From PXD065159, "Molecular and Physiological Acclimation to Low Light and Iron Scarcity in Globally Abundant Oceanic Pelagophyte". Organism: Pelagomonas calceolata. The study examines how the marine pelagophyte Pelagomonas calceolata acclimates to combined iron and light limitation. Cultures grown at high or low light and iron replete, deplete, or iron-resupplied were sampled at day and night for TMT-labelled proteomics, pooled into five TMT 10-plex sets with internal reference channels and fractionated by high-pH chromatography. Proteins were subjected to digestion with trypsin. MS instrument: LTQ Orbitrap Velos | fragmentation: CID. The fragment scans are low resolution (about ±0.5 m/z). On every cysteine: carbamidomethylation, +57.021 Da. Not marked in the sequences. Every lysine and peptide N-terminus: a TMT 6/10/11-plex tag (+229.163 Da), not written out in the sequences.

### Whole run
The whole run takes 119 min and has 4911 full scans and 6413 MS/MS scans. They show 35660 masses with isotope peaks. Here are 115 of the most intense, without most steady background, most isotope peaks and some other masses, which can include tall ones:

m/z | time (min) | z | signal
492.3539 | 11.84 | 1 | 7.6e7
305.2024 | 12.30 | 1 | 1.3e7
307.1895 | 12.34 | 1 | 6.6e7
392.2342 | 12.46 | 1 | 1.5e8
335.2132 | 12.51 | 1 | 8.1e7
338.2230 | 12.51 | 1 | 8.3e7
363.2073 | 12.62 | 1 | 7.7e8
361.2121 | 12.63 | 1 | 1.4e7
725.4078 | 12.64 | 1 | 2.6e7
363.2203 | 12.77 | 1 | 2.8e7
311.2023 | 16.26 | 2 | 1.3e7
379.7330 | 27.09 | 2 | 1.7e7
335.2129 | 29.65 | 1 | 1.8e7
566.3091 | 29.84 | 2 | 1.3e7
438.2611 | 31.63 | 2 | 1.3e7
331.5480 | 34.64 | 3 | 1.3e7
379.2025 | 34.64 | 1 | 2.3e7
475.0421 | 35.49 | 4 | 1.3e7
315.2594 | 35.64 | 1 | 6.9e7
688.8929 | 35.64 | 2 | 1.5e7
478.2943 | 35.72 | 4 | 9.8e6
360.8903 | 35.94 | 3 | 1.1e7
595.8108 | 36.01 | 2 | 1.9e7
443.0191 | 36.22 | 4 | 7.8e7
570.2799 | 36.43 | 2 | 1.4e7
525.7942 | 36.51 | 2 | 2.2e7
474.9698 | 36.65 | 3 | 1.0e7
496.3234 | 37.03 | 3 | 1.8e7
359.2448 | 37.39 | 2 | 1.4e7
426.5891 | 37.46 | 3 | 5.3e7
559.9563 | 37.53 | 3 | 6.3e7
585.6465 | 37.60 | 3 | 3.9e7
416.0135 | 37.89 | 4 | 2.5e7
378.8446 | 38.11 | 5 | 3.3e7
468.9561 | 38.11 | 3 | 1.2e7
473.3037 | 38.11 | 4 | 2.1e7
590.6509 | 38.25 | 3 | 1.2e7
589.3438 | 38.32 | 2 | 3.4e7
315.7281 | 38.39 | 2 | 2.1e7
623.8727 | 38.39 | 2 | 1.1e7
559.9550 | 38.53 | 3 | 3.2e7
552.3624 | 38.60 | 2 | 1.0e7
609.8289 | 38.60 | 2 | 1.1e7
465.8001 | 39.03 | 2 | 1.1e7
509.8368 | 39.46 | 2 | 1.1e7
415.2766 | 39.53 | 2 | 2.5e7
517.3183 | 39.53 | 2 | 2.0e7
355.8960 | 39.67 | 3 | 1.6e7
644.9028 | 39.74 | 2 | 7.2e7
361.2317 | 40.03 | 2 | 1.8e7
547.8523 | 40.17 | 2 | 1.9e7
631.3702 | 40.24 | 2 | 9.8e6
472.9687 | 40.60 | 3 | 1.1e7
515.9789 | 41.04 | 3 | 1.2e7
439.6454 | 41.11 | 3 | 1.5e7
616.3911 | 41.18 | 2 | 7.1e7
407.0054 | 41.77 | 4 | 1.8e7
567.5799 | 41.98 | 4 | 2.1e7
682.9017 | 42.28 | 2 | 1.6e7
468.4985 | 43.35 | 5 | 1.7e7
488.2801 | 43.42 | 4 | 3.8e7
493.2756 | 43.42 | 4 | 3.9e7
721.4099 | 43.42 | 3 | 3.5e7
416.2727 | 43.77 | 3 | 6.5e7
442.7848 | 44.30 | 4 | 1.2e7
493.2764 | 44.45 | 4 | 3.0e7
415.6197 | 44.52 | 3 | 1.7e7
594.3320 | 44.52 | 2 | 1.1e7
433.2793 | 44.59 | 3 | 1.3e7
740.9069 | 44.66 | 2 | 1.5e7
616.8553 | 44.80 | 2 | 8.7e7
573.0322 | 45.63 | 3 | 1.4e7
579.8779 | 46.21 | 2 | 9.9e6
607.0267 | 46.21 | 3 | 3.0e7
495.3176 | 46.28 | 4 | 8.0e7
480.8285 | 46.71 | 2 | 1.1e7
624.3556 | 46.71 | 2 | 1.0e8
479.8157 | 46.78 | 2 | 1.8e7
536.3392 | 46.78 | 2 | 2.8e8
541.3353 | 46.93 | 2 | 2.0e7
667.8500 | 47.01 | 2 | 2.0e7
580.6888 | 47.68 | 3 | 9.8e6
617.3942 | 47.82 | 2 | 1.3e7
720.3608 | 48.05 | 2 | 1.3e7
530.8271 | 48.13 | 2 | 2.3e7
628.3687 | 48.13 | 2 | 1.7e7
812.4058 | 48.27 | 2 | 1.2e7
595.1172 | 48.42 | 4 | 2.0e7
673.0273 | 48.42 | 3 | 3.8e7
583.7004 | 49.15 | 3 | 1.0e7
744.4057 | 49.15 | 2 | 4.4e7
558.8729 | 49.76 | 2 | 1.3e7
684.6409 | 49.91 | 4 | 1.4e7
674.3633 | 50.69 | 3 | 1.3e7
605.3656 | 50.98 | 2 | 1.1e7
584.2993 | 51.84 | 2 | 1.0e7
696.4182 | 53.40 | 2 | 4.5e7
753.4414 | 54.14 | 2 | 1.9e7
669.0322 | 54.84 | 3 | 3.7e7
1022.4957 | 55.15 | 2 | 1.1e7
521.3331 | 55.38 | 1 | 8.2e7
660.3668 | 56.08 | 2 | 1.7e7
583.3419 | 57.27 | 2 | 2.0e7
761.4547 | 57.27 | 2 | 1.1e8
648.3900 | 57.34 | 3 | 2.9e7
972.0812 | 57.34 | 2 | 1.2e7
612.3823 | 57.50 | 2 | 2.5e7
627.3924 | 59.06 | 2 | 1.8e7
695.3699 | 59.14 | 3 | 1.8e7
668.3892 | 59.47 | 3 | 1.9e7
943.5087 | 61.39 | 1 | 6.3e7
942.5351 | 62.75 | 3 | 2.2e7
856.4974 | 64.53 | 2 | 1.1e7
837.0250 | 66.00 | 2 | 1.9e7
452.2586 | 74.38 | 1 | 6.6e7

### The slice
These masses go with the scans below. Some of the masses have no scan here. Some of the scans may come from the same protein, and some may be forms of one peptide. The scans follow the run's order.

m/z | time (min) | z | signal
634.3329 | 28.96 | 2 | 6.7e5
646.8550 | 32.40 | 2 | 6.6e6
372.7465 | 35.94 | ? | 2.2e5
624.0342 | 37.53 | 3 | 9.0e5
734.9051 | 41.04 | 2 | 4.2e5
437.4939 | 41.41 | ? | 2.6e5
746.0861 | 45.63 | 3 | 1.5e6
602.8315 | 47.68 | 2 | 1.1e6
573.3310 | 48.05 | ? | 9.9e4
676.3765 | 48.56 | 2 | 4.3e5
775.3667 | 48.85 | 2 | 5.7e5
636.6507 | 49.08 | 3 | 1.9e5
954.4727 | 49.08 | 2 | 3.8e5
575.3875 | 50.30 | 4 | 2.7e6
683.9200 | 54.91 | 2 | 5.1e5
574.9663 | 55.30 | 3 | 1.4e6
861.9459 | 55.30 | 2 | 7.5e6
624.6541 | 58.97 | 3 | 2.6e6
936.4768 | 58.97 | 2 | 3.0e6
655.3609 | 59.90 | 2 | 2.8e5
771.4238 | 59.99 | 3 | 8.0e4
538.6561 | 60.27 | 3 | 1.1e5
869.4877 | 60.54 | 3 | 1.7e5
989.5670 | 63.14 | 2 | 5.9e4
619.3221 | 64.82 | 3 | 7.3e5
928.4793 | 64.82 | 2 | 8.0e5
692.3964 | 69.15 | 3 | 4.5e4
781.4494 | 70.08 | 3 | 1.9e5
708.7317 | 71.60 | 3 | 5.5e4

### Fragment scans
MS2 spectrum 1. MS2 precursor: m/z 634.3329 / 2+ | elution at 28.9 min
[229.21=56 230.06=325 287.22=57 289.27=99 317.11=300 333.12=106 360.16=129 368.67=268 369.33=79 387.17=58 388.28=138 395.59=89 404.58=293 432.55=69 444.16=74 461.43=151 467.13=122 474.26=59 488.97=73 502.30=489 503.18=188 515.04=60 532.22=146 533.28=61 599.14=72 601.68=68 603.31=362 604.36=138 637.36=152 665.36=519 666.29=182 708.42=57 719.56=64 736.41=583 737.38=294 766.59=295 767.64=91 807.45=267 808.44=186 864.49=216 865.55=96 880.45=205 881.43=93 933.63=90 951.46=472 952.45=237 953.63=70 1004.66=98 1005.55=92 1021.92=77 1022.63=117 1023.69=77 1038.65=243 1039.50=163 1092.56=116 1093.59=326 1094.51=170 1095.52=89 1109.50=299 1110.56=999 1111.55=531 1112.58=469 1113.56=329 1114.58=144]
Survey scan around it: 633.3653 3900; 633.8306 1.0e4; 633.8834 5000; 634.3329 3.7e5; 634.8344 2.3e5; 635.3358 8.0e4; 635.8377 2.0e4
Leading candidate: SANYAAGSAAR
Reliability: 0.99
Assignments: 532.22 y6, 603.31 y7, 880.45 y9, 951.46 y10, 388.28 b2, 502.30 b3, 665.36 b4, 736.41 b5, 807.45 b6, 864.49 b7, 1022.63 b9, 1093.59 b10, 229.21 y2-NH3, 387.17 y4-NH3, 444.16 y5-NH3, 289.27 a1, 474.26 a3, 637.36 a4, 708.42 a5, 317.11 y3 or b1, 503.18 b3 M+1, 533.28 y6 M+1, 604.36 y7 M+1, 666.29 b4 M+1, 737.38 b5 M+1, 865.55 b7 M+1, 881.43 y9 M+1, 952.45 y10 M+1, 1023.69 b9 M+1, 1094.51 b10 M+1

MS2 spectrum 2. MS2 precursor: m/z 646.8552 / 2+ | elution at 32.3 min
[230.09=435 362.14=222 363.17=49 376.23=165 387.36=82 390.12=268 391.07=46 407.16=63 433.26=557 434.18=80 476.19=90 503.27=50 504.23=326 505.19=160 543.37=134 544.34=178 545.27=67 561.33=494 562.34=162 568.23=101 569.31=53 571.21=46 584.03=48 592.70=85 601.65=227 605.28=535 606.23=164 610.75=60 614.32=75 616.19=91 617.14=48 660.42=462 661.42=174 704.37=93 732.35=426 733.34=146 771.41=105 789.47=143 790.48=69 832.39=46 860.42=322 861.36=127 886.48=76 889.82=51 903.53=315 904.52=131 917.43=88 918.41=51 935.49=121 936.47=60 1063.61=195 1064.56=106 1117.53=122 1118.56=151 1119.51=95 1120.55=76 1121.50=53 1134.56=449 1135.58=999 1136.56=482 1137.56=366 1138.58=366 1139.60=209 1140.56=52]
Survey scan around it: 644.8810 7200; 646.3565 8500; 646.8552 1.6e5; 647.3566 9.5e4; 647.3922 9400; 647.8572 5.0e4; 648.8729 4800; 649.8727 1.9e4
Leading candidate: CNEVQGK
Reliability: 0.99
Assignments: 376.23 y1, 433.26 y2, 561.33 y3, 660.42 y4, 789.47 y5, 903.53 y6, 390.12 b1, 504.23 b2, 732.35 b4, 860.42 b5, 917.43 b6, 543.37 y3-H2O, 544.34 y3-NH3, 771.41 y5-H2O, 886.48 y6-NH3, 616.19 b3-NH3, 362.14 a1, 476.19 a2, 605.28 a3, 704.37 a4, 832.39 a5, 391.07 b1 M+1, 434.18 y2 M+1, 545.27 y3-NH3 M+1, 562.34 y3 M+1, 617.14 b3-NH3 M+1, 661.42 y4 M+1, 733.34 b4 M+1, 790.48 y5 M+1, 861.36 b5 M+1, 904.52 y6 M+1, 918.41 b6 M+1

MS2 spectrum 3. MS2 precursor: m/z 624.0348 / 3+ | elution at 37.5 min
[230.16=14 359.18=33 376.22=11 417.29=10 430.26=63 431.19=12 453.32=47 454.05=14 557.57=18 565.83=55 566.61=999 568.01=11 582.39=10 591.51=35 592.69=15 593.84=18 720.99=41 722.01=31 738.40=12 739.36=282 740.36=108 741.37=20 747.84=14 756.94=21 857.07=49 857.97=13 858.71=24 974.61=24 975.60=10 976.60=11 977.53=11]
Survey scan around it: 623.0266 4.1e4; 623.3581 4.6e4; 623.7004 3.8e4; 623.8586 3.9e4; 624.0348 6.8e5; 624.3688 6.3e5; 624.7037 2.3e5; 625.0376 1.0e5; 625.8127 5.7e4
Leading candidate: EAPPDPEATKK
Reliability: 0.90
Assignments: 453.32 y4^2+, 566.61 y6^2+, 720.99 y9^2+, 756.94 y10^2+, 430.26 b2, 739.36 b5, 431.19 b2 M+1, 740.36 b5 M+1

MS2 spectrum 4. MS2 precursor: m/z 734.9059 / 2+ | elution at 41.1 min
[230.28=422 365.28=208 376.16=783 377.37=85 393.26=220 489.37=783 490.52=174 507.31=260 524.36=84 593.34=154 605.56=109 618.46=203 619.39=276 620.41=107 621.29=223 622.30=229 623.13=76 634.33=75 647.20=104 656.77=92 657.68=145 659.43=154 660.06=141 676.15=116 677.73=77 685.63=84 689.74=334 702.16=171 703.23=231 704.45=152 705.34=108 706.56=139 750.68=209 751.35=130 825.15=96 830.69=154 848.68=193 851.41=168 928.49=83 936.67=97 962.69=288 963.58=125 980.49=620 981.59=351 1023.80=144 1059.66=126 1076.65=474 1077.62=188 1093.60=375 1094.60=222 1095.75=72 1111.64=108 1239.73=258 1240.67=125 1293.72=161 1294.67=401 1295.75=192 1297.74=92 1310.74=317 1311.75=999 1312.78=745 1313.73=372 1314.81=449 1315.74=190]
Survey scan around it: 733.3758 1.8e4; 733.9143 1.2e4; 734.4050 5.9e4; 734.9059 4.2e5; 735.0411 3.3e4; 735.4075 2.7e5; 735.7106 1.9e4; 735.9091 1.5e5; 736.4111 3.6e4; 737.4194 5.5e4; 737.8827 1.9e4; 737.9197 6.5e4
Leading candidate: YNNETEIK
Reliability: 0.99
Assignments: 376.16 y1, 489.37 y2, 618.46 y3, 848.68 y5, 962.69 y6, 1076.65 y7, 393.26 b1, 507.31 b2, 621.29 b3, 851.41 b5, 980.49 b6, 1093.60 b7, 365.28 a1, 593.34 a3, 490.52 y2 M+1, 963.58 y6 M+1, 981.59 b6 M+1, 1077.62 y7 M+1, 1094.60 b7 M+1

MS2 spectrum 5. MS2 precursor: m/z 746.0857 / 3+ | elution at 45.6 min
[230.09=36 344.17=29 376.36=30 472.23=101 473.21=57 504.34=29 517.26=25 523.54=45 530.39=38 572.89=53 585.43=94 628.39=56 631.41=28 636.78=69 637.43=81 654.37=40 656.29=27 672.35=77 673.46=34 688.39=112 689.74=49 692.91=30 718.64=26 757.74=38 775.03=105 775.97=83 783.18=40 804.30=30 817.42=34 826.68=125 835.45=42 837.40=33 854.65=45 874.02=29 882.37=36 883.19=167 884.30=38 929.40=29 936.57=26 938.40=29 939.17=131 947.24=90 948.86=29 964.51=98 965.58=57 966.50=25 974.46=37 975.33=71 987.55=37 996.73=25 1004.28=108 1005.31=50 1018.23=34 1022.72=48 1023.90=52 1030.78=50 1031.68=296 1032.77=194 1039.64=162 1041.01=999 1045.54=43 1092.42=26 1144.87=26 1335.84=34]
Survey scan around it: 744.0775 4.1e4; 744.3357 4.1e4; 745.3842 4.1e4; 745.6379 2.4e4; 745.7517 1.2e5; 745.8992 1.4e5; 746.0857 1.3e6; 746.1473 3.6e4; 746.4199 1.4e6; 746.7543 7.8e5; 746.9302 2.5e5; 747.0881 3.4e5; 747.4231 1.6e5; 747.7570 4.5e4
Leading candidate: NQLSYEQVKGTGLANR
Reliability: 0.99
Assignments: 530.39 y5, 631.41 y6, 688.39 y7, 1045.54 y8, 523.54 y8^2+, 572.89 y9^2+, 636.78 y10^2+, 826.68 y13^2+, 883.19 y14^2+, 947.24 y15^2+, 344.17 b1, 472.23 b2, 585.43 b3, 672.35 b4, 835.45 b5, 964.51 b6, 775.03 b9^2+, 939.17 b13^2+, 974.46 b14^2+, 1031.68 b15^2+, 654.37 b4-H2O, 673.46 b4 M+1

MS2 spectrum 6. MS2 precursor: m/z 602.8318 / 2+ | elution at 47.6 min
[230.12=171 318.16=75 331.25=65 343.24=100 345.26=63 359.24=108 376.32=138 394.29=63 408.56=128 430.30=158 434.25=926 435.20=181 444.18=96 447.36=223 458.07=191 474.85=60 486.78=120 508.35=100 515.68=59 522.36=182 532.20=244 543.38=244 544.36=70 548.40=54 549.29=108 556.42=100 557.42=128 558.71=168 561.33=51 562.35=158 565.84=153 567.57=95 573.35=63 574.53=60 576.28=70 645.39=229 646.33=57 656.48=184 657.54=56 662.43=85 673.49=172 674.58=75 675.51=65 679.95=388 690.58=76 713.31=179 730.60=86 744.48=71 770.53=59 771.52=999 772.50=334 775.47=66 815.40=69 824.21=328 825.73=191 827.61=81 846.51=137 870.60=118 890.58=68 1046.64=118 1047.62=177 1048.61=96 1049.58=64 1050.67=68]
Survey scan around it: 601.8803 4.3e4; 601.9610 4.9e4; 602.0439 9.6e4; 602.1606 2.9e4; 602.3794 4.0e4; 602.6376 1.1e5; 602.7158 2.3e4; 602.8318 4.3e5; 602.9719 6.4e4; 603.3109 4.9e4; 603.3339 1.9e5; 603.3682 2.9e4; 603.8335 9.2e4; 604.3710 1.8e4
Leading candidate: EAIIDVCR
Reliability: 0.99
Assignments: 434.25 y3, 549.29 y4, 662.43 y5, 775.47 y6, 846.51 y7, 359.24 b1, 430.30 b2, 543.38 b3, 656.48 b4, 771.52 b5, 870.60 b6, 318.16 y2-NH3, 645.39 y5-NH3, 331.25 a1, 435.20 y3 M+1, 544.36 b3 M+1, 646.33 y5-NH3 M+1, 657.54 b4 M+1, 772.50 b5 M+1

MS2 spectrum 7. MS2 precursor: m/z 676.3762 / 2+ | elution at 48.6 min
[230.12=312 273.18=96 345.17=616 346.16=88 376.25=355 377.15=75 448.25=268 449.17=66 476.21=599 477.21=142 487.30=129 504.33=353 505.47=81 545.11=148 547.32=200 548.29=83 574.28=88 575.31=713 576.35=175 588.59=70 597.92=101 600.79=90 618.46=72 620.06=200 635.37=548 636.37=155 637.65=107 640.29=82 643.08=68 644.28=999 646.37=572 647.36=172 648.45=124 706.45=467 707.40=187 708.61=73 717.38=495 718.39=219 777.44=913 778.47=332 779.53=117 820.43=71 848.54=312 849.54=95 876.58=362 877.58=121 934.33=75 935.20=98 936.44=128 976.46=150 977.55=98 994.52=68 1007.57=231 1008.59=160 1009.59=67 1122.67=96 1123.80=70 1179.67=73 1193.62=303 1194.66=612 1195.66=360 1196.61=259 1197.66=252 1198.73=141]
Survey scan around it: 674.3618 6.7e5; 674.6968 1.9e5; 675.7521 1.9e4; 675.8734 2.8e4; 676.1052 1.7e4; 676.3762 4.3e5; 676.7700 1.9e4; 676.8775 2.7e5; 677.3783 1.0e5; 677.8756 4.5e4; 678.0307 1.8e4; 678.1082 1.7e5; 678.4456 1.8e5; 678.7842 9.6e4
Leading candidate: DMVAAMQK
Reliability: 0.99
Assignments: 376.25 y1, 504.33 y2, 635.37 y3, 706.45 y4, 777.44 y5, 876.58 y6, 1007.57 y7, 345.17 b1, 476.21 b2, 575.31 b3, 646.37 b4, 717.38 b5, 848.54 b6, 976.46 b7, 487.30 y2-NH3, 448.25 a2, 547.32 a3, 820.43 a6, 377.15 y1 M+1, 477.21 b2 M+1, 505.47 y2 M+1, 576.35 b3 M+1, 636.37 y3 M+1, 647.36 b4 M+1, 707.40 y4 M+1, 718.39 b5 M+1, 778.47 y5 M+1, 849.54 b6 M+1, 877.58 y6 M+1, 977.55 b7 M+1, 1008.59 y7 M+1

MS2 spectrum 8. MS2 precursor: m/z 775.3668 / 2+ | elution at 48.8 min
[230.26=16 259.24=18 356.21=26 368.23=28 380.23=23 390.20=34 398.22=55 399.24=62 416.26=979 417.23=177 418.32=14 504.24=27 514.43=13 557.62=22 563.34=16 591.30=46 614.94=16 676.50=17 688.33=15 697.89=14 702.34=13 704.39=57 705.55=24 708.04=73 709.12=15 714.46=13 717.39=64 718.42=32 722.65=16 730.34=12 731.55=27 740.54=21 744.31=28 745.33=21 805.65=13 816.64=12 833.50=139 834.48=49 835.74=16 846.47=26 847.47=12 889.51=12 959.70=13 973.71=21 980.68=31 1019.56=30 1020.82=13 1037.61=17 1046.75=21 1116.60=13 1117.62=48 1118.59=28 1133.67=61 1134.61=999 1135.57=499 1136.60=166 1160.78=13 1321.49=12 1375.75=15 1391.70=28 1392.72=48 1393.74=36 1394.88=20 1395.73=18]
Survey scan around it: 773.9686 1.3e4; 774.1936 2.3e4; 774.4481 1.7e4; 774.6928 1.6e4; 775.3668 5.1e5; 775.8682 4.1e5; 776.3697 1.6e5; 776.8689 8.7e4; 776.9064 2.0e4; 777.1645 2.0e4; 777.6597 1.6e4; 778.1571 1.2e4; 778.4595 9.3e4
Leading candidate: CNSIEWDPSGR
Reliability: 0.99
Assignments: 416.26 y4, 717.39 y6, 846.47 y7, 390.20 b1, 504.24 b2, 591.30 b3, 704.39 b4, 833.50 b5, 1019.56 b6, 1134.61 b7, 398.22 y4-H2O, 399.24 y4-NH3, 1117.62 b7-NH3, 417.23 y4 M+1, 705.55 b4 M+1, 718.42 y6 M+1, 834.48 b5 M+1, 847.47 y7 M+1, 1118.59 b7-NH3 M+1, 1135.57 b7 M+1

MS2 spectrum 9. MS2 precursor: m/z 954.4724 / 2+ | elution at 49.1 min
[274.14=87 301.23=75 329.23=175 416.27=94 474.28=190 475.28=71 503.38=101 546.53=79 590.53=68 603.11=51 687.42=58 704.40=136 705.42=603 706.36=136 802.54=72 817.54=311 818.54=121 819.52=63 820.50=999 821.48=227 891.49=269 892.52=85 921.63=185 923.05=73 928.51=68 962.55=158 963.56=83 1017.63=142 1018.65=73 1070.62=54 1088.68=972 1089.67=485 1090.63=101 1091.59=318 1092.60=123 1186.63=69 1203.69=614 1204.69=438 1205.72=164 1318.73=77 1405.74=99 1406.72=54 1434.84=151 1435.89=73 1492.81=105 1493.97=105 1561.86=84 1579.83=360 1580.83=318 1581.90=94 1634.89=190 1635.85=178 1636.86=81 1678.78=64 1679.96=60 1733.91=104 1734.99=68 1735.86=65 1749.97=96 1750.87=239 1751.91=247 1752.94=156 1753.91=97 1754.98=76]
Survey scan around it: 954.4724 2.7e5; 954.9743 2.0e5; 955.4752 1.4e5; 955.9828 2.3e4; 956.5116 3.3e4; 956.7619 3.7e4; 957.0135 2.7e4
Leading candidate: VSSSDDAAELTEAEVR
Reliability: 0.99
Assignments: 274.14 y2, 474.28 y4, 704.40 y6, 817.54 y7, 1017.63 y9, 1088.68 y10, 1203.69 y11, 1318.73 y12, 1405.74 y13, 1492.81 y14, 1579.83 y15, 329.23 b1, 416.27 b2, 503.38 b3, 590.53 b4, 705.42 b5, 820.50 b6, 891.49 b7, 962.55 b8, 1091.59 b9, 1434.84 b12, 1634.89 b14, 1733.91 b15, 928.51 y8-H2O, 1070.62 y10-H2O, 1561.86 y15-H2O, 802.54 b6-H2O, 301.23 a1, 475.28 y4 M+1, 706.36 b5 M+1, 818.54 y7 M+1, 821.48 b6 M+1, 892.52 b7 M+1, 963.56 b8 M+1, 1018.65 y9 M+1, 1089.67 y10 M+1, 1092.60 b9 M+1, 1406.72 y13 M+1, 1435.89 b12 M+1, 1493.97 y14 M+1, 1580.83 y15 M+1, 1635.85 b14 M+1, 1734.99 b15 M+1

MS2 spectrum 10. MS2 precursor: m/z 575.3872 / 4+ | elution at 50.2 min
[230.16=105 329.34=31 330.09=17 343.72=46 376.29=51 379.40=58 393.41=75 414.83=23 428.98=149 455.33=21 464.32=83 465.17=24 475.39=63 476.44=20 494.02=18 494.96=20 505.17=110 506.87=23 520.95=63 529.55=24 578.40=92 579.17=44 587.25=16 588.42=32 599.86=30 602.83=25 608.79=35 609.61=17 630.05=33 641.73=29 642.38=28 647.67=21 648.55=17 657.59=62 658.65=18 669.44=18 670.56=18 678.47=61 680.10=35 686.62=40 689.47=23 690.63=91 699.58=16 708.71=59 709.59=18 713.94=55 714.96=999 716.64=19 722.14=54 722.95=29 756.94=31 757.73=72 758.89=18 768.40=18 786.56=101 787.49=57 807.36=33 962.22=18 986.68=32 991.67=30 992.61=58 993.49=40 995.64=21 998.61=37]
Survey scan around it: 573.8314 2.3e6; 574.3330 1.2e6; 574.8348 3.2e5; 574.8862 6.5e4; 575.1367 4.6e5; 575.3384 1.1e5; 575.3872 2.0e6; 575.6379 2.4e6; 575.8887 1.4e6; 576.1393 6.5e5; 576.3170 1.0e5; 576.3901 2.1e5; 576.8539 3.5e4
Leading candidate: VKVAALDKPTIVK
Reliability: 0.99
Assignments: 376.29 y1, 475.39 y2, 588.42 y3, 689.47 y4, 786.56 y5, 630.05 y7^2+, 722.14 y9^2+, 329.34 b1, 428.98 b4^2+, 464.32 b5^2+, 520.95 b6^2+, 578.40 b7^2+, 505.17 b8^3+, 476.44 y2 M+1, 787.49 y5 M+1

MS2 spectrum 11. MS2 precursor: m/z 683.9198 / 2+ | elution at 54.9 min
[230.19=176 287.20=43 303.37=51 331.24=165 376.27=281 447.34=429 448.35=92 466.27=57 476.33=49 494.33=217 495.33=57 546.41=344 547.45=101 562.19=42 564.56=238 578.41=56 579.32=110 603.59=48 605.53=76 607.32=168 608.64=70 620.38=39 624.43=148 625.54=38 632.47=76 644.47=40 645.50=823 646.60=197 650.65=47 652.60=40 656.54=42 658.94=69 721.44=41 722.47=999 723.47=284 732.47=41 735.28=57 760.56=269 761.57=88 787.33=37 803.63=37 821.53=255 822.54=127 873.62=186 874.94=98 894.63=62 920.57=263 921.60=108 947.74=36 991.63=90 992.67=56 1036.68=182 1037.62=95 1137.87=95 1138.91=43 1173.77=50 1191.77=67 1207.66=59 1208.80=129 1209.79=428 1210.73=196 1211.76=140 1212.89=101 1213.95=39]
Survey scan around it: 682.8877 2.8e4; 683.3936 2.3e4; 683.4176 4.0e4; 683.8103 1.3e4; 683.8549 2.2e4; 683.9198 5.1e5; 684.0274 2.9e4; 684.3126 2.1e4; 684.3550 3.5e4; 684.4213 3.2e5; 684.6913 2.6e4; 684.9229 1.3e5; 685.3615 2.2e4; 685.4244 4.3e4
Leading candidate: TYLDVVAK
Reliability: 0.99
Assignments: 376.27 y1, 447.34 y2, 546.41 y3, 645.50 y4, 760.56 y5, 873.62 y6, 1036.68 y7, 331.24 b1, 494.33 b2, 607.32 b3, 722.47 b4, 821.53 b5, 920.57 b6, 991.63 b7, 476.33 b2-H2O, 803.63 b5-H2O, 303.37 a1, 466.27 a2, 579.32 a3, 448.35 y2 M+1, 495.33 b2 M+1, 547.45 y3 M+1, 646.60 y4 M+1, 723.47 b4 M+1, 761.57 y5 M+1, 822.54 b5 M+1, 921.60 b6 M+1, 992.67 b7 M+1, 1037.62 y7 M+1

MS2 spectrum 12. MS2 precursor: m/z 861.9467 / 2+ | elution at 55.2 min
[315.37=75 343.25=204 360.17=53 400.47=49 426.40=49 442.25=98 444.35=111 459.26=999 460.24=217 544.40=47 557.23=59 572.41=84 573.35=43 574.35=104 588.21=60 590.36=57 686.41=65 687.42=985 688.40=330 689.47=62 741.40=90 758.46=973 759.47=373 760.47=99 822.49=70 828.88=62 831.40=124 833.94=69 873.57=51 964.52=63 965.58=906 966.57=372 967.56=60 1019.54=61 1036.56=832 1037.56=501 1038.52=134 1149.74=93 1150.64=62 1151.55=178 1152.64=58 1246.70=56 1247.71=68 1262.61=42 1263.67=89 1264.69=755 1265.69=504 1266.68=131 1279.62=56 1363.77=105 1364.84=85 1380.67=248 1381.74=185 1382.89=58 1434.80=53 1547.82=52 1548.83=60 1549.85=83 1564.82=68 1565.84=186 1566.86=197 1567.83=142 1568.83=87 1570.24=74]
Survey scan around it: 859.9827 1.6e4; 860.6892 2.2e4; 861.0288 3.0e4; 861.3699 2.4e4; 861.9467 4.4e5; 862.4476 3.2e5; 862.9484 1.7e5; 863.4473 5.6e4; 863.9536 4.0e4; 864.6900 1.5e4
Leading candidate: LTQDYDALDVANR
Reliability: 0.99
Assignments: 360.17 y3, 459.26 y4, 574.35 y5, 758.46 y7, 873.57 y8, 1036.56 y9, 1151.55 y10, 1279.62 y11, 1380.67 y12, 343.25 b1, 444.35 b2, 572.41 b3, 965.58 b6, 1149.74 b8, 1264.69 b9, 1363.77 b10, 1434.80 b11, 1548.83 b12, 442.25 y4-NH3, 557.23 y5-NH3, 741.40 y7-NH3, 1262.61 y11-NH3, 426.40 b2-H2O, 1246.70 b9-H2O, 1247.71 b9-NH3, 315.37 a1, 544.40 a3, 822.49 a5, 687.42 y6 or b4, 460.24 y4 M+1, 759.47 y7 M+1, 966.57 b6 M+1, 1037.56 y9 M+1, 1150.64 b8 M+1, 1152.64 y10 M+1, 1265.69 b9 M+1, 1364.84 b10 M+1, 1381.74 y12 M+1

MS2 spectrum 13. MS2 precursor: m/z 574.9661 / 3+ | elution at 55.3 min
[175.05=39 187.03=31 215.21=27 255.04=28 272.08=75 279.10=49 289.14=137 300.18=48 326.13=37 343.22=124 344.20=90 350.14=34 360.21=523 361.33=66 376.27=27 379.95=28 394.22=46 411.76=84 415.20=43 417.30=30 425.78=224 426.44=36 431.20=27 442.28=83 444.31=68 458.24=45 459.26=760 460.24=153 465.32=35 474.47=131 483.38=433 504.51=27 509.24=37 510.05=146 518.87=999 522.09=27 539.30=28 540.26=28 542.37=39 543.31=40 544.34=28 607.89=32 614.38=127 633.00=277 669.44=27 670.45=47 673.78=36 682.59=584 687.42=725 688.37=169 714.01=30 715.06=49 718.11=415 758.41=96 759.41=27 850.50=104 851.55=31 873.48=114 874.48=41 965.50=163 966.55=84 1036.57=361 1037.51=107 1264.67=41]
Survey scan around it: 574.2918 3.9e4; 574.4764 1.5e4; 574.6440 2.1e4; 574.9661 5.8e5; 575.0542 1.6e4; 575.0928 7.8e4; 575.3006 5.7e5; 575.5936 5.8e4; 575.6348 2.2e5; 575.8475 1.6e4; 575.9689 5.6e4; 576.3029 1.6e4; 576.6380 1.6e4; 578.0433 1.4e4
The same neutral mass as scan 12, at another charge and at about the same time. Recurring here: scan 12's b2, b6, b9, y3, y4, y7 and y8.
Leading candidate: LTQDYDALDVANR
Reliability: 0.99
Assignments: 175.05 y1, 289.14 y2, 360.21 y3, 459.26 y4, 758.41 y7, 379.95 y7^2+, 873.48 y8, 444.31 b2, 850.50 b5, 425.78 b5^2+, 965.50 b6, 483.38 b6^2+, 1264.67 b9, 633.00 b9^2+, 682.59 b10^2+, 718.11 b11^2+, 442.28 y4-NH3, 474.47 b6-H2O^2+, 343.22 b1 or y3-NH3, 510.05 b7-H2O^2+ or y9-H2O^2+, 518.87 y9^2+ or b7^2+, 687.42 y6 or b4, 1036.57 y9 or b7, 361.33 y3 M+1, 460.24 y4 M+1, 759.41 y7 M+1, 851.55 b5 M+1, 874.48 y8 M+1, 966.55 b6 M+1

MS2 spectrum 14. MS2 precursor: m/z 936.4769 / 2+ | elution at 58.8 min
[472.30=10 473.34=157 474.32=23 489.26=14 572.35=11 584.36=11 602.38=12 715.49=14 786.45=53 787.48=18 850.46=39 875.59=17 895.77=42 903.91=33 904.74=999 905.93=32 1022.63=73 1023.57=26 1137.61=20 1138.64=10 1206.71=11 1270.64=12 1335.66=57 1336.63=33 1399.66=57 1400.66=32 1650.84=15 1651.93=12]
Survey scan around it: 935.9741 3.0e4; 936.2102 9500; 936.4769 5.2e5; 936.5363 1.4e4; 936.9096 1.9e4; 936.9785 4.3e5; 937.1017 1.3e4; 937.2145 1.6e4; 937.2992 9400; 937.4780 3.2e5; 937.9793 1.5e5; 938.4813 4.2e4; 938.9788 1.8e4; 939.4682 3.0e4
Leading candidate: MQM(ox)VDFCLEPK
Reliability: 0.90
Lower-ranked matches: M(ox)QMVDFCLEPK 0.05
The peaks do not settle the modification site.
Assignments under the best match: 473.34 y2, 602.38 y3, 715.49 y4, 1022.63 y6, 489.26 b2, 850.46 b5, 1270.64 b8, 1399.66 b9, 584.36 y3-H2O, 472.30 b2-NH3, 474.32 y2 M+1, 1023.57 y6 M+1, 1400.66 b9 M+1

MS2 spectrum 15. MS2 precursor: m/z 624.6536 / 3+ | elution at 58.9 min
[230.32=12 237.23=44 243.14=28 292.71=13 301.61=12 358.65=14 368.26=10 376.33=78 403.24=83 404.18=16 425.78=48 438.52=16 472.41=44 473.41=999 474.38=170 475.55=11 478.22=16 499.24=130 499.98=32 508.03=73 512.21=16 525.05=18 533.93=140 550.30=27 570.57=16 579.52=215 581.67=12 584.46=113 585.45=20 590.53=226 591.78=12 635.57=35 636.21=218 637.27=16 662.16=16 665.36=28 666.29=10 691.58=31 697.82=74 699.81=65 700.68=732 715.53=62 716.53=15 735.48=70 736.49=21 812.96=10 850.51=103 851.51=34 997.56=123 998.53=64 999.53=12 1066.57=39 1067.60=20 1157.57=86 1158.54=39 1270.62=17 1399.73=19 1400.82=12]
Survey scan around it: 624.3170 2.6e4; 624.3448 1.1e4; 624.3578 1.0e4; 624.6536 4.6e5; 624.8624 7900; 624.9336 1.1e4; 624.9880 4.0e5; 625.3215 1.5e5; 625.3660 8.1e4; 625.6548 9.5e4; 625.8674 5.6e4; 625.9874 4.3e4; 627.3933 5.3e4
The same neutral mass as scan 14, at another charge and at about the same time. A modification may sit on another residue here, which would move the fragments between the two sites. The peaks in common include scan 14's b5, b8, b9, y2 and y4.
Leading candidate: M(ox)QMVDFCLEPK
Reliability: 0.60
Lower-ranked matches: MQM(ox)VDFCLEPK 0.35
The peaks do not settle the modification site.
Assignments under the best match: 376.33 y1, 473.41 y2, 237.23 y2^2+, 715.53 y4, 735.48 b4, 850.51 b5, 425.78 b5^2+, 997.56 b6, 499.24 b6^2+, 1157.57 b7, 579.52 b7^2+, 1270.62 b8, 636.21 b8^2+, 1399.73 b9, 700.68 b9^2+, 584.46 y3-H2O, 691.58 b9-H2O^2+, 474.38 y2 M+1, 716.53 y4 M+1, 736.49 b4 M+1, 851.51 b5 M+1, 998.53 b6 M+1, 1158.54 b7 M+1, 1400.82 b9 M+1

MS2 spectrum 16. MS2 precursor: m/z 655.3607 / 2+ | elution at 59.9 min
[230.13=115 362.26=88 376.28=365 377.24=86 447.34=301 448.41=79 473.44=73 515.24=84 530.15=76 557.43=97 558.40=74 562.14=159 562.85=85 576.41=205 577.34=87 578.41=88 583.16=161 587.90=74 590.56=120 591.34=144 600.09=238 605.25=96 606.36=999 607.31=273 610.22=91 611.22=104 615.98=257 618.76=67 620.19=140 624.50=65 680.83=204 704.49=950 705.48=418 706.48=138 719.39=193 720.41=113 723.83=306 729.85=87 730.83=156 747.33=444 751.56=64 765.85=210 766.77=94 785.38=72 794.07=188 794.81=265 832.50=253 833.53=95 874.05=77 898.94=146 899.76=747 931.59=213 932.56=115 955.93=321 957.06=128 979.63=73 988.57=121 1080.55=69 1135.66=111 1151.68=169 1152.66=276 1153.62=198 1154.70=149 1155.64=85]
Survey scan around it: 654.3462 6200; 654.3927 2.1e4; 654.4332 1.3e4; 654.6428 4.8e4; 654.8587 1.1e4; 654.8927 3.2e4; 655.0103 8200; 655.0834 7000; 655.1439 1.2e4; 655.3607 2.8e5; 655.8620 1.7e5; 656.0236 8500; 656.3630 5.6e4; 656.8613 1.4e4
Leading candidate: TCDLLVGFR
Reliability: 0.99
Assignments: 591.34 y5, 704.49 y6, 979.63 y8, 606.36 b3, 719.39 b4, 832.50 b5, 931.59 b6, 988.57 b7, 1135.66 b8, 362.26 y3-NH3, 473.44 b2-H2O, 578.41 a3, 607.31 b3 M+1, 705.48 y6 M+1, 720.41 b4 M+1, 833.53 b5 M+1, 932.56 b6 M+1

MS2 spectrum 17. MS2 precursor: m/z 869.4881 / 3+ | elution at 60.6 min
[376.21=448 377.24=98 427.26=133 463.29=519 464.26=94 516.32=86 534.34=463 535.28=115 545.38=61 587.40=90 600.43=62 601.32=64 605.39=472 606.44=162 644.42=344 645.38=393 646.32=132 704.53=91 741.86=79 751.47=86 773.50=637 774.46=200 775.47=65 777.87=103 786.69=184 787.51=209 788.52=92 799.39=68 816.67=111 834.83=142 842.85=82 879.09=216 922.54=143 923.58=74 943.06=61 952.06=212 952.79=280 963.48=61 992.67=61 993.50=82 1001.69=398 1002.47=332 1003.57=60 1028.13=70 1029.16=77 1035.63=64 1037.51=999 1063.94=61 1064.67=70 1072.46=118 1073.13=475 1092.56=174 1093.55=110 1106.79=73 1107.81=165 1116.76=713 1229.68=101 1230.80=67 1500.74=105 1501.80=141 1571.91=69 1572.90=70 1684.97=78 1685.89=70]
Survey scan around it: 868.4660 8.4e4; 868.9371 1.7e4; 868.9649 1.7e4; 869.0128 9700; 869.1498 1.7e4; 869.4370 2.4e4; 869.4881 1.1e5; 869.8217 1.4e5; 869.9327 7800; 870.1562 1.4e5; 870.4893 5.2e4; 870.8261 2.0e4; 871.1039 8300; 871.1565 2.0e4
Leading candidate: TTLVEPTSGNTGIALAM(ox)VAASK
Reliability: 0.99
Assignments: 376.21 y1, 463.29 y2, 534.34 y3, 605.39 y4, 704.53 y5, 922.54 y7, 1035.63 y8, 1106.79 y9, 545.38 b3, 644.42 b4, 773.50 b5, 1229.68 b10, 1500.74 b13, 1571.91 b14, 786.69 b14^2+, 1684.97 b15, 842.85 b15^2+, 952.06 b17^2+, 1001.69 b18^2+, 1037.51 b19^2+, 1072.46 b20^2+, 516.32 y3-H2O, 587.40 y4-H2O, 741.86 b13-H2O^2+, 943.06 b17-H2O^2+, 992.67 b18-H2O^2+, 1028.13 b19-H2O^2+, 377.24 y1 M+1, 464.26 y2 M+1, 535.28 y3 M+1, 606.44 y4 M+1, 774.46 b5 M+1, 923.58 y7 M+1, 1230.80 b10 M+1, 1572.90 b14 M+1, 1685.89 b15 M+1

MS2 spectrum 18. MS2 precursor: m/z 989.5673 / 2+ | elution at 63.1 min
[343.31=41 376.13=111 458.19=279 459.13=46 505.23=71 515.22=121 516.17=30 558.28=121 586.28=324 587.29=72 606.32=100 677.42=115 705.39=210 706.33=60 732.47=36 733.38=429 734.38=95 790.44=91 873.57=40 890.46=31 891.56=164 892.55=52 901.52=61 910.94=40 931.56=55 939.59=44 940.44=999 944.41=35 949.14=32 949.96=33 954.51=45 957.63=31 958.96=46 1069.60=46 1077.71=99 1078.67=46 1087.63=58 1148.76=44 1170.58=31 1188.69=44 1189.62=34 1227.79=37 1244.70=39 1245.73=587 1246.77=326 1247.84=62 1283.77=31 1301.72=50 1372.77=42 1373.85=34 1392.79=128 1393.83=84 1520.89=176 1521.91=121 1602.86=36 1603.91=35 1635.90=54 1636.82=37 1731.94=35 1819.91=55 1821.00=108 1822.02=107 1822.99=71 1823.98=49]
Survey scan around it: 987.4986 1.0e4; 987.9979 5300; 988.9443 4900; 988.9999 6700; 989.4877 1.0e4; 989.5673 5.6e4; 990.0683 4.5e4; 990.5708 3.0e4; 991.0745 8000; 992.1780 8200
Leading candidate: LDGAFPASVTLATEK
Reliability: 0.99
Assignments: 376.13 y1, 505.23 y2, 606.32 y3, 677.42 y4, 790.44 y5, 891.56 y6, 1077.71 y8, 1148.76 y9, 1245.73 y10, 1392.79 y11, 732.47 y12^2+, 1520.89 y13, 1635.90 y14, 343.31 b1, 458.19 b2, 515.22 b3, 586.28 b4, 733.38 b5, 901.52 b7, 1087.63 b9, 1188.69 b10, 1301.72 b11, 1372.77 b12, 1602.86 b14, 1227.79 y10-H2O, 1069.60 b9-H2O, 1170.58 b10-H2O, 1283.77 b11-H2O, 558.28 a4, 705.39 a5, 459.13 b2 M+1, 516.17 b3 M+1, 587.29 b4 M+1, 734.38 b5 M+1, 892.55 y6 M+1, 1078.67 y8 M+1, 1189.62 b10 M+1, 1246.77 y10 M+1, 1373.85 b12 M+1, 1393.83 y11 M+1, 1521.91 y13 M+1, 1603.91 b14 M+1, 1636.82 y14 M+1

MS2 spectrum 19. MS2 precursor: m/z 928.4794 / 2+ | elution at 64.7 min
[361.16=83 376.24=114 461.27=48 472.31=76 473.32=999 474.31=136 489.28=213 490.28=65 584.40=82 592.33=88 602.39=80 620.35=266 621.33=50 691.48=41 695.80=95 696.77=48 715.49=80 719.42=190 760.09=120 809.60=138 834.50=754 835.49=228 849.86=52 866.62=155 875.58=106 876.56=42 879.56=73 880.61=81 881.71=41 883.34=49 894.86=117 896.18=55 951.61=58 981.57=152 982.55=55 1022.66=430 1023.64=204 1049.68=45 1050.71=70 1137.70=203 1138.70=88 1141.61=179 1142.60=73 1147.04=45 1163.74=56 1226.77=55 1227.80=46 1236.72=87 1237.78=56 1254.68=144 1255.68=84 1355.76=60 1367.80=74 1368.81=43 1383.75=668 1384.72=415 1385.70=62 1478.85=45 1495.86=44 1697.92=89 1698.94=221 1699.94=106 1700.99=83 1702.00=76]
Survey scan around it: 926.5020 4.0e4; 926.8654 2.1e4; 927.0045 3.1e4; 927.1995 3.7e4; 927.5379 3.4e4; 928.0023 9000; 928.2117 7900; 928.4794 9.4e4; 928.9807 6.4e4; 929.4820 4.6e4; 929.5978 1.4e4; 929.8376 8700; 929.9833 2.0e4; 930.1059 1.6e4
Against scan 14, this peptide measures about 15.99 Da lighter. Shared peaks include scan 14's b2, y2, y4 and y6. Shifted by that mass: scan 14's b5 to 834.50, b8 to 1254.68, b9 to 1383.75.
Leading candidate: MQMVDFCLEPK
Reliability: 0.99
Assignments: 376.24 y1, 473.32 y2, 715.49 y4, 875.58 y5, 1022.66 y6, 1137.70 y7, 1236.72 y8, 1367.80 y9, 1495.86 y10, 361.16 b1, 489.28 b2, 620.35 b3, 719.42 b4, 834.50 b5, 981.57 b6, 1141.61 b7, 1254.68 b8, 1383.75 b9, 584.40 y3-H2O, 1478.85 y10-NH3, 472.31 b2-NH3, 461.27 a2, 592.33 a3, 691.48 a4, 1226.77 a8, 1355.76 a9, 602.39 b3-H2O or y3, 474.31 y2 M+1, 490.28 b2 M+1, 621.33 b3 M+1, 835.49 b5 M+1, 876.56 y5 M+1, 982.55 b6 M+1, 1023.64 y6 M+1, 1138.70 y7 M+1, 1142.60 b7 M+1, 1255.68 b8 M+1, 1368.81 y9 M+1, 1384.72 b9 M+1

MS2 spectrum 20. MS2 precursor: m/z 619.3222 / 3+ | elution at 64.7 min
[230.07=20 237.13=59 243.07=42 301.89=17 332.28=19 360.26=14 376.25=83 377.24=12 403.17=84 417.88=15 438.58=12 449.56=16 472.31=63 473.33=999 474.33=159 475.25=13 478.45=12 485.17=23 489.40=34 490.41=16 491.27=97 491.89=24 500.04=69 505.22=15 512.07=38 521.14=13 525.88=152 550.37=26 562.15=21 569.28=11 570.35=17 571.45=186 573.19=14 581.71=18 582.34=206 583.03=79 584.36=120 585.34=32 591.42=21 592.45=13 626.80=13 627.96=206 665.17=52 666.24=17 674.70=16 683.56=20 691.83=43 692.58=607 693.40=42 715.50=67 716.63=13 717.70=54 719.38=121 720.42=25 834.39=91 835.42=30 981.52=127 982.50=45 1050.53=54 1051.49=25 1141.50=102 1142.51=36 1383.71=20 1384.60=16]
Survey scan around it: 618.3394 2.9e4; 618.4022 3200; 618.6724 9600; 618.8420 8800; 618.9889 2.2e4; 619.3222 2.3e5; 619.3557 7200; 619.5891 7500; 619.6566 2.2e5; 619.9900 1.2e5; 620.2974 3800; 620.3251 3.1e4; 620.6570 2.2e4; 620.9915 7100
Same neutral mass as scan 19, in a different charge state and at about the same time. Shared peaks include scan 19's b2, b4, b5, b6, b7, y1, y2 and y4.
Leading candidate: MQMVDFCLEPK
Reliability: 0.99
Assignments: 376.25 y1, 473.33 y2, 237.13 y2^2+, 715.50 y4, 512.07 y6^2+, 489.40 b2, 719.38 b4, 834.39 b5, 981.52 b6, 491.27 b6^2+, 1141.50 b7, 571.45 b7^2+, 627.96 b8^2+, 692.58 b9^2+, 584.36 y3-H2O, 472.31 b2-NH3, 562.15 b7-H2O^2+, 377.24 y1 M+1, 474.33 y2 M+1, 716.63 y4 M+1, 720.42 b4 M+1, 835.42 b5 M+1, 982.50 b6 M+1, 1142.51 b7 M+1

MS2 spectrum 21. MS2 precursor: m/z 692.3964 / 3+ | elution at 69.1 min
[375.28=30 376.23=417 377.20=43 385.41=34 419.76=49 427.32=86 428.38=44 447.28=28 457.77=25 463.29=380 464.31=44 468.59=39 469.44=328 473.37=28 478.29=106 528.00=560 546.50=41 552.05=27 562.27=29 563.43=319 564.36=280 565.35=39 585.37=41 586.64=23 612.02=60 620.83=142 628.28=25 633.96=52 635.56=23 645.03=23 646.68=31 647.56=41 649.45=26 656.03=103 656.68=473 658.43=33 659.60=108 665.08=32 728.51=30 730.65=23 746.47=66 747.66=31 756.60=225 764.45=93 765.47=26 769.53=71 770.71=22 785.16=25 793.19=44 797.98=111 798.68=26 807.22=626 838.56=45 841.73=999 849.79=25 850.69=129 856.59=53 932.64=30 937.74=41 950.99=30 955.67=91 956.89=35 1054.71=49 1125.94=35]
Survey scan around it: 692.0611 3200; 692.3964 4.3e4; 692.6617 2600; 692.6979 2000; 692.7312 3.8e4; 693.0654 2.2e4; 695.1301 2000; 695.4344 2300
Leading candidate: AVANLASVVADAAETSK
Reliability: 0.99
Assignments: 376.23 y1, 463.29 y2, 564.36 y3, 764.45 y5, 585.37 b4, 769.53 b6, 856.59 b7, 955.67 b8, 478.29 b8^2+, 1054.71 b9, 528.00 b9^2+, 563.43 b10^2+, 620.83 b11^2+, 656.68 b12^2+, 756.60 b14^2+, 807.22 b15^2+, 850.69 b16^2+, 469.44 b8-H2O^2+, 797.98 b15-H2O^2+, 841.73 b16-H2O^2+, 377.20 y1 M+1, 464.31 y2 M+1, 565.35 y3 M+1, 765.47 y5 M+1, 770.71 b6 M+1

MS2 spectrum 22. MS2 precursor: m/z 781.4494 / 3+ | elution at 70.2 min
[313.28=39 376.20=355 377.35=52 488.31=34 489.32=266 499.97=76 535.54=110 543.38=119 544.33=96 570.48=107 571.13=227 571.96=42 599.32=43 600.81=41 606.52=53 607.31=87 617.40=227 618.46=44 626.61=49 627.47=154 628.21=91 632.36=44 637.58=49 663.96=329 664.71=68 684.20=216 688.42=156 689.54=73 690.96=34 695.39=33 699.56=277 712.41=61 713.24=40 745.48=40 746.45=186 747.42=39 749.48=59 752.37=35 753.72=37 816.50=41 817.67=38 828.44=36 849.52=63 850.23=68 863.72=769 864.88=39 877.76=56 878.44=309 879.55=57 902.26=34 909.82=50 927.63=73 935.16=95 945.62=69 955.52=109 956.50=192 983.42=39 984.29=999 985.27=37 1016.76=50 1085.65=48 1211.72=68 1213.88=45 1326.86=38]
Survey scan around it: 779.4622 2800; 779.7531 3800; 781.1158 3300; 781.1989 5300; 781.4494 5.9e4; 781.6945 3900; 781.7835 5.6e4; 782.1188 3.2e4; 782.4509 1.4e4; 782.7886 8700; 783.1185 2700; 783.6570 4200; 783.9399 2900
Leading candidate: STTLNPLEQLAEQAQIK
Reliability: 0.99
Assignments: 376.20 y1, 489.32 y2, 617.40 y3, 688.42 y4, 816.50 y5, 945.62 y6, 632.36 b4, 746.45 b5, 956.50 b7, 1085.65 b8, 543.38 b8^2+, 607.31 b9^2+, 663.96 b10^2+, 699.56 b11^2+, 863.72 b14^2+, 984.29 b16^2+, 377.35 y1 M+1, 618.46 y3 M+1, 689.54 y4 M+1, 747.42 b5 M+1

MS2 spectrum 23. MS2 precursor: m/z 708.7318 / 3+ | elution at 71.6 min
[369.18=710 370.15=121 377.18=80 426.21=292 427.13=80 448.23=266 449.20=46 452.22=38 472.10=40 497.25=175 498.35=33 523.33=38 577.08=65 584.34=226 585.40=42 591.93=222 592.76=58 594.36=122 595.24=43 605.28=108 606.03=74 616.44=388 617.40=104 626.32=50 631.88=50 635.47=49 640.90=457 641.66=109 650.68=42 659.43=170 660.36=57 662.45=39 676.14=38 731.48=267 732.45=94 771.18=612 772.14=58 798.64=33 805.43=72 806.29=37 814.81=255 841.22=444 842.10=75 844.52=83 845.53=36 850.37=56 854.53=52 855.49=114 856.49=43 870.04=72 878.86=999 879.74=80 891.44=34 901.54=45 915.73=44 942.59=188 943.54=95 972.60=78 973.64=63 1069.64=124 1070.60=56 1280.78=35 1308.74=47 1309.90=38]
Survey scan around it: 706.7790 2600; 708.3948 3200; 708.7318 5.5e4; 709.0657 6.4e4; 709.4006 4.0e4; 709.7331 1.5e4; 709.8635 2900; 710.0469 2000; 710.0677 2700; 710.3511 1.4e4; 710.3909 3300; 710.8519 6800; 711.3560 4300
Leading candidate: FAPAAPASPLGALFSAGPPR
Reliability: 0.99
Assignments: 369.18 y3, 426.21 y4, 497.25 y5, 584.34 y6, 731.48 y7, 844.52 y8, 972.60 y10, 591.93 y12^2+, 635.47 y13^2+, 377.18 b1, 448.23 b2, 616.44 b4, 855.49 b7, 942.59 b8, 605.28 b11^2+, 1280.78 b12, 640.90 b12^2+, 771.18 b14^2+, 814.81 b15^2+, 878.86 b17^2+, 631.88 b12-H2O^2+, 805.43 b15-H2O^2+, 841.22 b16-H2O^2+, 659.43 a5, 370.15 y3 M+1, 427.13 y4 M+1, 449.20 b2 M+1, 498.35 y5 M+1, 585.40 y6 M+1, 617.40 b4 M+1, 732.45 y7 M+1, 845.53 y8 M+1, 856.49 b7 M+1, 943.54 b8 M+1

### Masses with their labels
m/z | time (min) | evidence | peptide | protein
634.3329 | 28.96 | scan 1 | SANYAAGSAAR | Eukaryotic translation initiation factor 3 subunit B (A0A8J2SXR2)
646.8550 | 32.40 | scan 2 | CNEVQGK | Oxygen-evolving enhancer protein (A0A7S3ZVY1)
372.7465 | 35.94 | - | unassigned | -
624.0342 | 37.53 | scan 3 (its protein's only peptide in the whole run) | EAPPDPEATKK | Uncharacterized protein (A0A8J2SAP8) (rests on one peptide)
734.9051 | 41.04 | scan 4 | YNNETEIK | Eukaryotic translation initiation factor 3 subunit B (A0A8J2SXR2)
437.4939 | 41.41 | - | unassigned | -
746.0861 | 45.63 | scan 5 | NQLSYEQVKGTGLANR | Oxygen-evolving enhancer protein (A0A7S3ZVY1)
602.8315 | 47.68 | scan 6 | EAIIDVCR | Gfo/Idh/MocA-like oxidoreductase N-terminal domain-containing protein (A0A8J2SP02)
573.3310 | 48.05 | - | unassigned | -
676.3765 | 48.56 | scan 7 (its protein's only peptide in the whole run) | DMVAAMQK | Phosphomannomutase (A0A7S4A6V5) (rests on one peptide)
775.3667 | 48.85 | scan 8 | CNSIEWDPSGR | Eukaryotic translation initiation factor 3 subunit B (A0A8J2SXR2)
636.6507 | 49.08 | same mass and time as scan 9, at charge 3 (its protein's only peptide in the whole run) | VSSSDDAAELTEAEVR | Transcription initiation factor IIF subunit alpha (A0A7S3ZS74) (rests on one peptide)
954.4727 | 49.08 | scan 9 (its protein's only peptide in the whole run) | VSSSDDAAELTEAEVR | Transcription initiation factor IIF subunit alpha (A0A7S3ZS74) (rests on one peptide)
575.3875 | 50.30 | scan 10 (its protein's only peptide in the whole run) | VKVAALDKPTIVK | 60S ribosomal protein L32 (A0A8J2SJ03) (rests on one peptide)
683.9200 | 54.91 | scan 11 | TYLDVVAK | Phospholipid/glycerol acyltransferase domain-containing protein (A0A8J2SPY9)
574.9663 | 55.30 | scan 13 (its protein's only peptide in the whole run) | LTQDYDALDVANR | Large ribosomal subunit protein uL23 N-terminal domain-containing protein (A0A6U1J6R7) (rests on one peptide)
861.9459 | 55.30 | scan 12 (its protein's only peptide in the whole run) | LTQDYDALDVANR | Large ribosomal subunit protein uL23 N-terminal domain-containing protein (A0A6U1J6R7) (rests on one peptide)
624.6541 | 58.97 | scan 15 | M(ox)QMVDFCLEPK (site uncertain) | Oxygen-evolving enhancer protein (A0A7S3ZVY1)
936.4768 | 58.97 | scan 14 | MQM(ox)VDFCLEPK (site uncertain) | Oxygen-evolving enhancer protein (A0A7S3ZVY1)
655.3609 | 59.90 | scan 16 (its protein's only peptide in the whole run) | TCDLLVGFR | Arp2/3 complex 34 kDa subunit (A0A8J2S8U6) (rests on one peptide)
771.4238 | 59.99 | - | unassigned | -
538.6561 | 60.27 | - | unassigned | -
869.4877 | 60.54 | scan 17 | TTLVEPTSGNTGIALAM(ox)VAASK | Cysteine synthase (A0A7S3ZMB8)
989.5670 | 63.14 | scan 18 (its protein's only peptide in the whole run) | LDGAFPASVTLATEK | Heme-binding protein (A0A8J2SQN6) (rests on one peptide)
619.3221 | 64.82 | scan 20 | MQMVDFCLEPK | Oxygen-evolving enhancer protein (A0A7S3ZVY1)
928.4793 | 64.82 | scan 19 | MQMVDFCLEPK | Oxygen-evolving enhancer protein (A0A7S3ZVY1)
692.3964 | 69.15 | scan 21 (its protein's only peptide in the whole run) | AVANLASVVADAAETSK | Uncharacterized protein (A0A8J2SA76) (rests on one peptide)
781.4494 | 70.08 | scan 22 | STTLNPLEQLAEQAQIK | Phospholipid/glycerol acyltransferase domain-containing protein (A0A8J2SPY9)
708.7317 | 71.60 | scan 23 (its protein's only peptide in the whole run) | FAPAAPASPLGALFSAGPPR | Sulfotransferase domain-containing protein (A0A8J2SIL6) (rests on one peptide)

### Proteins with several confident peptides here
- Scans 1, 4 and 8: 3 peptides of Eukaryotic translation initiation factor 3 subunit B (PECAL_5P18040, A0A8J2SXR2). These scans cover residues 166-173, 538-548 and 655-665 of its 821 residues.
- Scans 2, 5, 14, 15, 19 and 20: 3 peptides of Oxygen-evolving enhancer protein (PCAL00307_LOCUS11208, A0A7S3ZVY1). These scans cover residues 83-105 and 114-124 of its 325 residues.
- Scans 11 and 22: 2 peptides of Phospholipid/glycerol acyltransferase domain-containing protein (PECAL_3P20510, A0A8J2SPY9). These scans cover residues 28-44 and 82-89 of its 414 residues.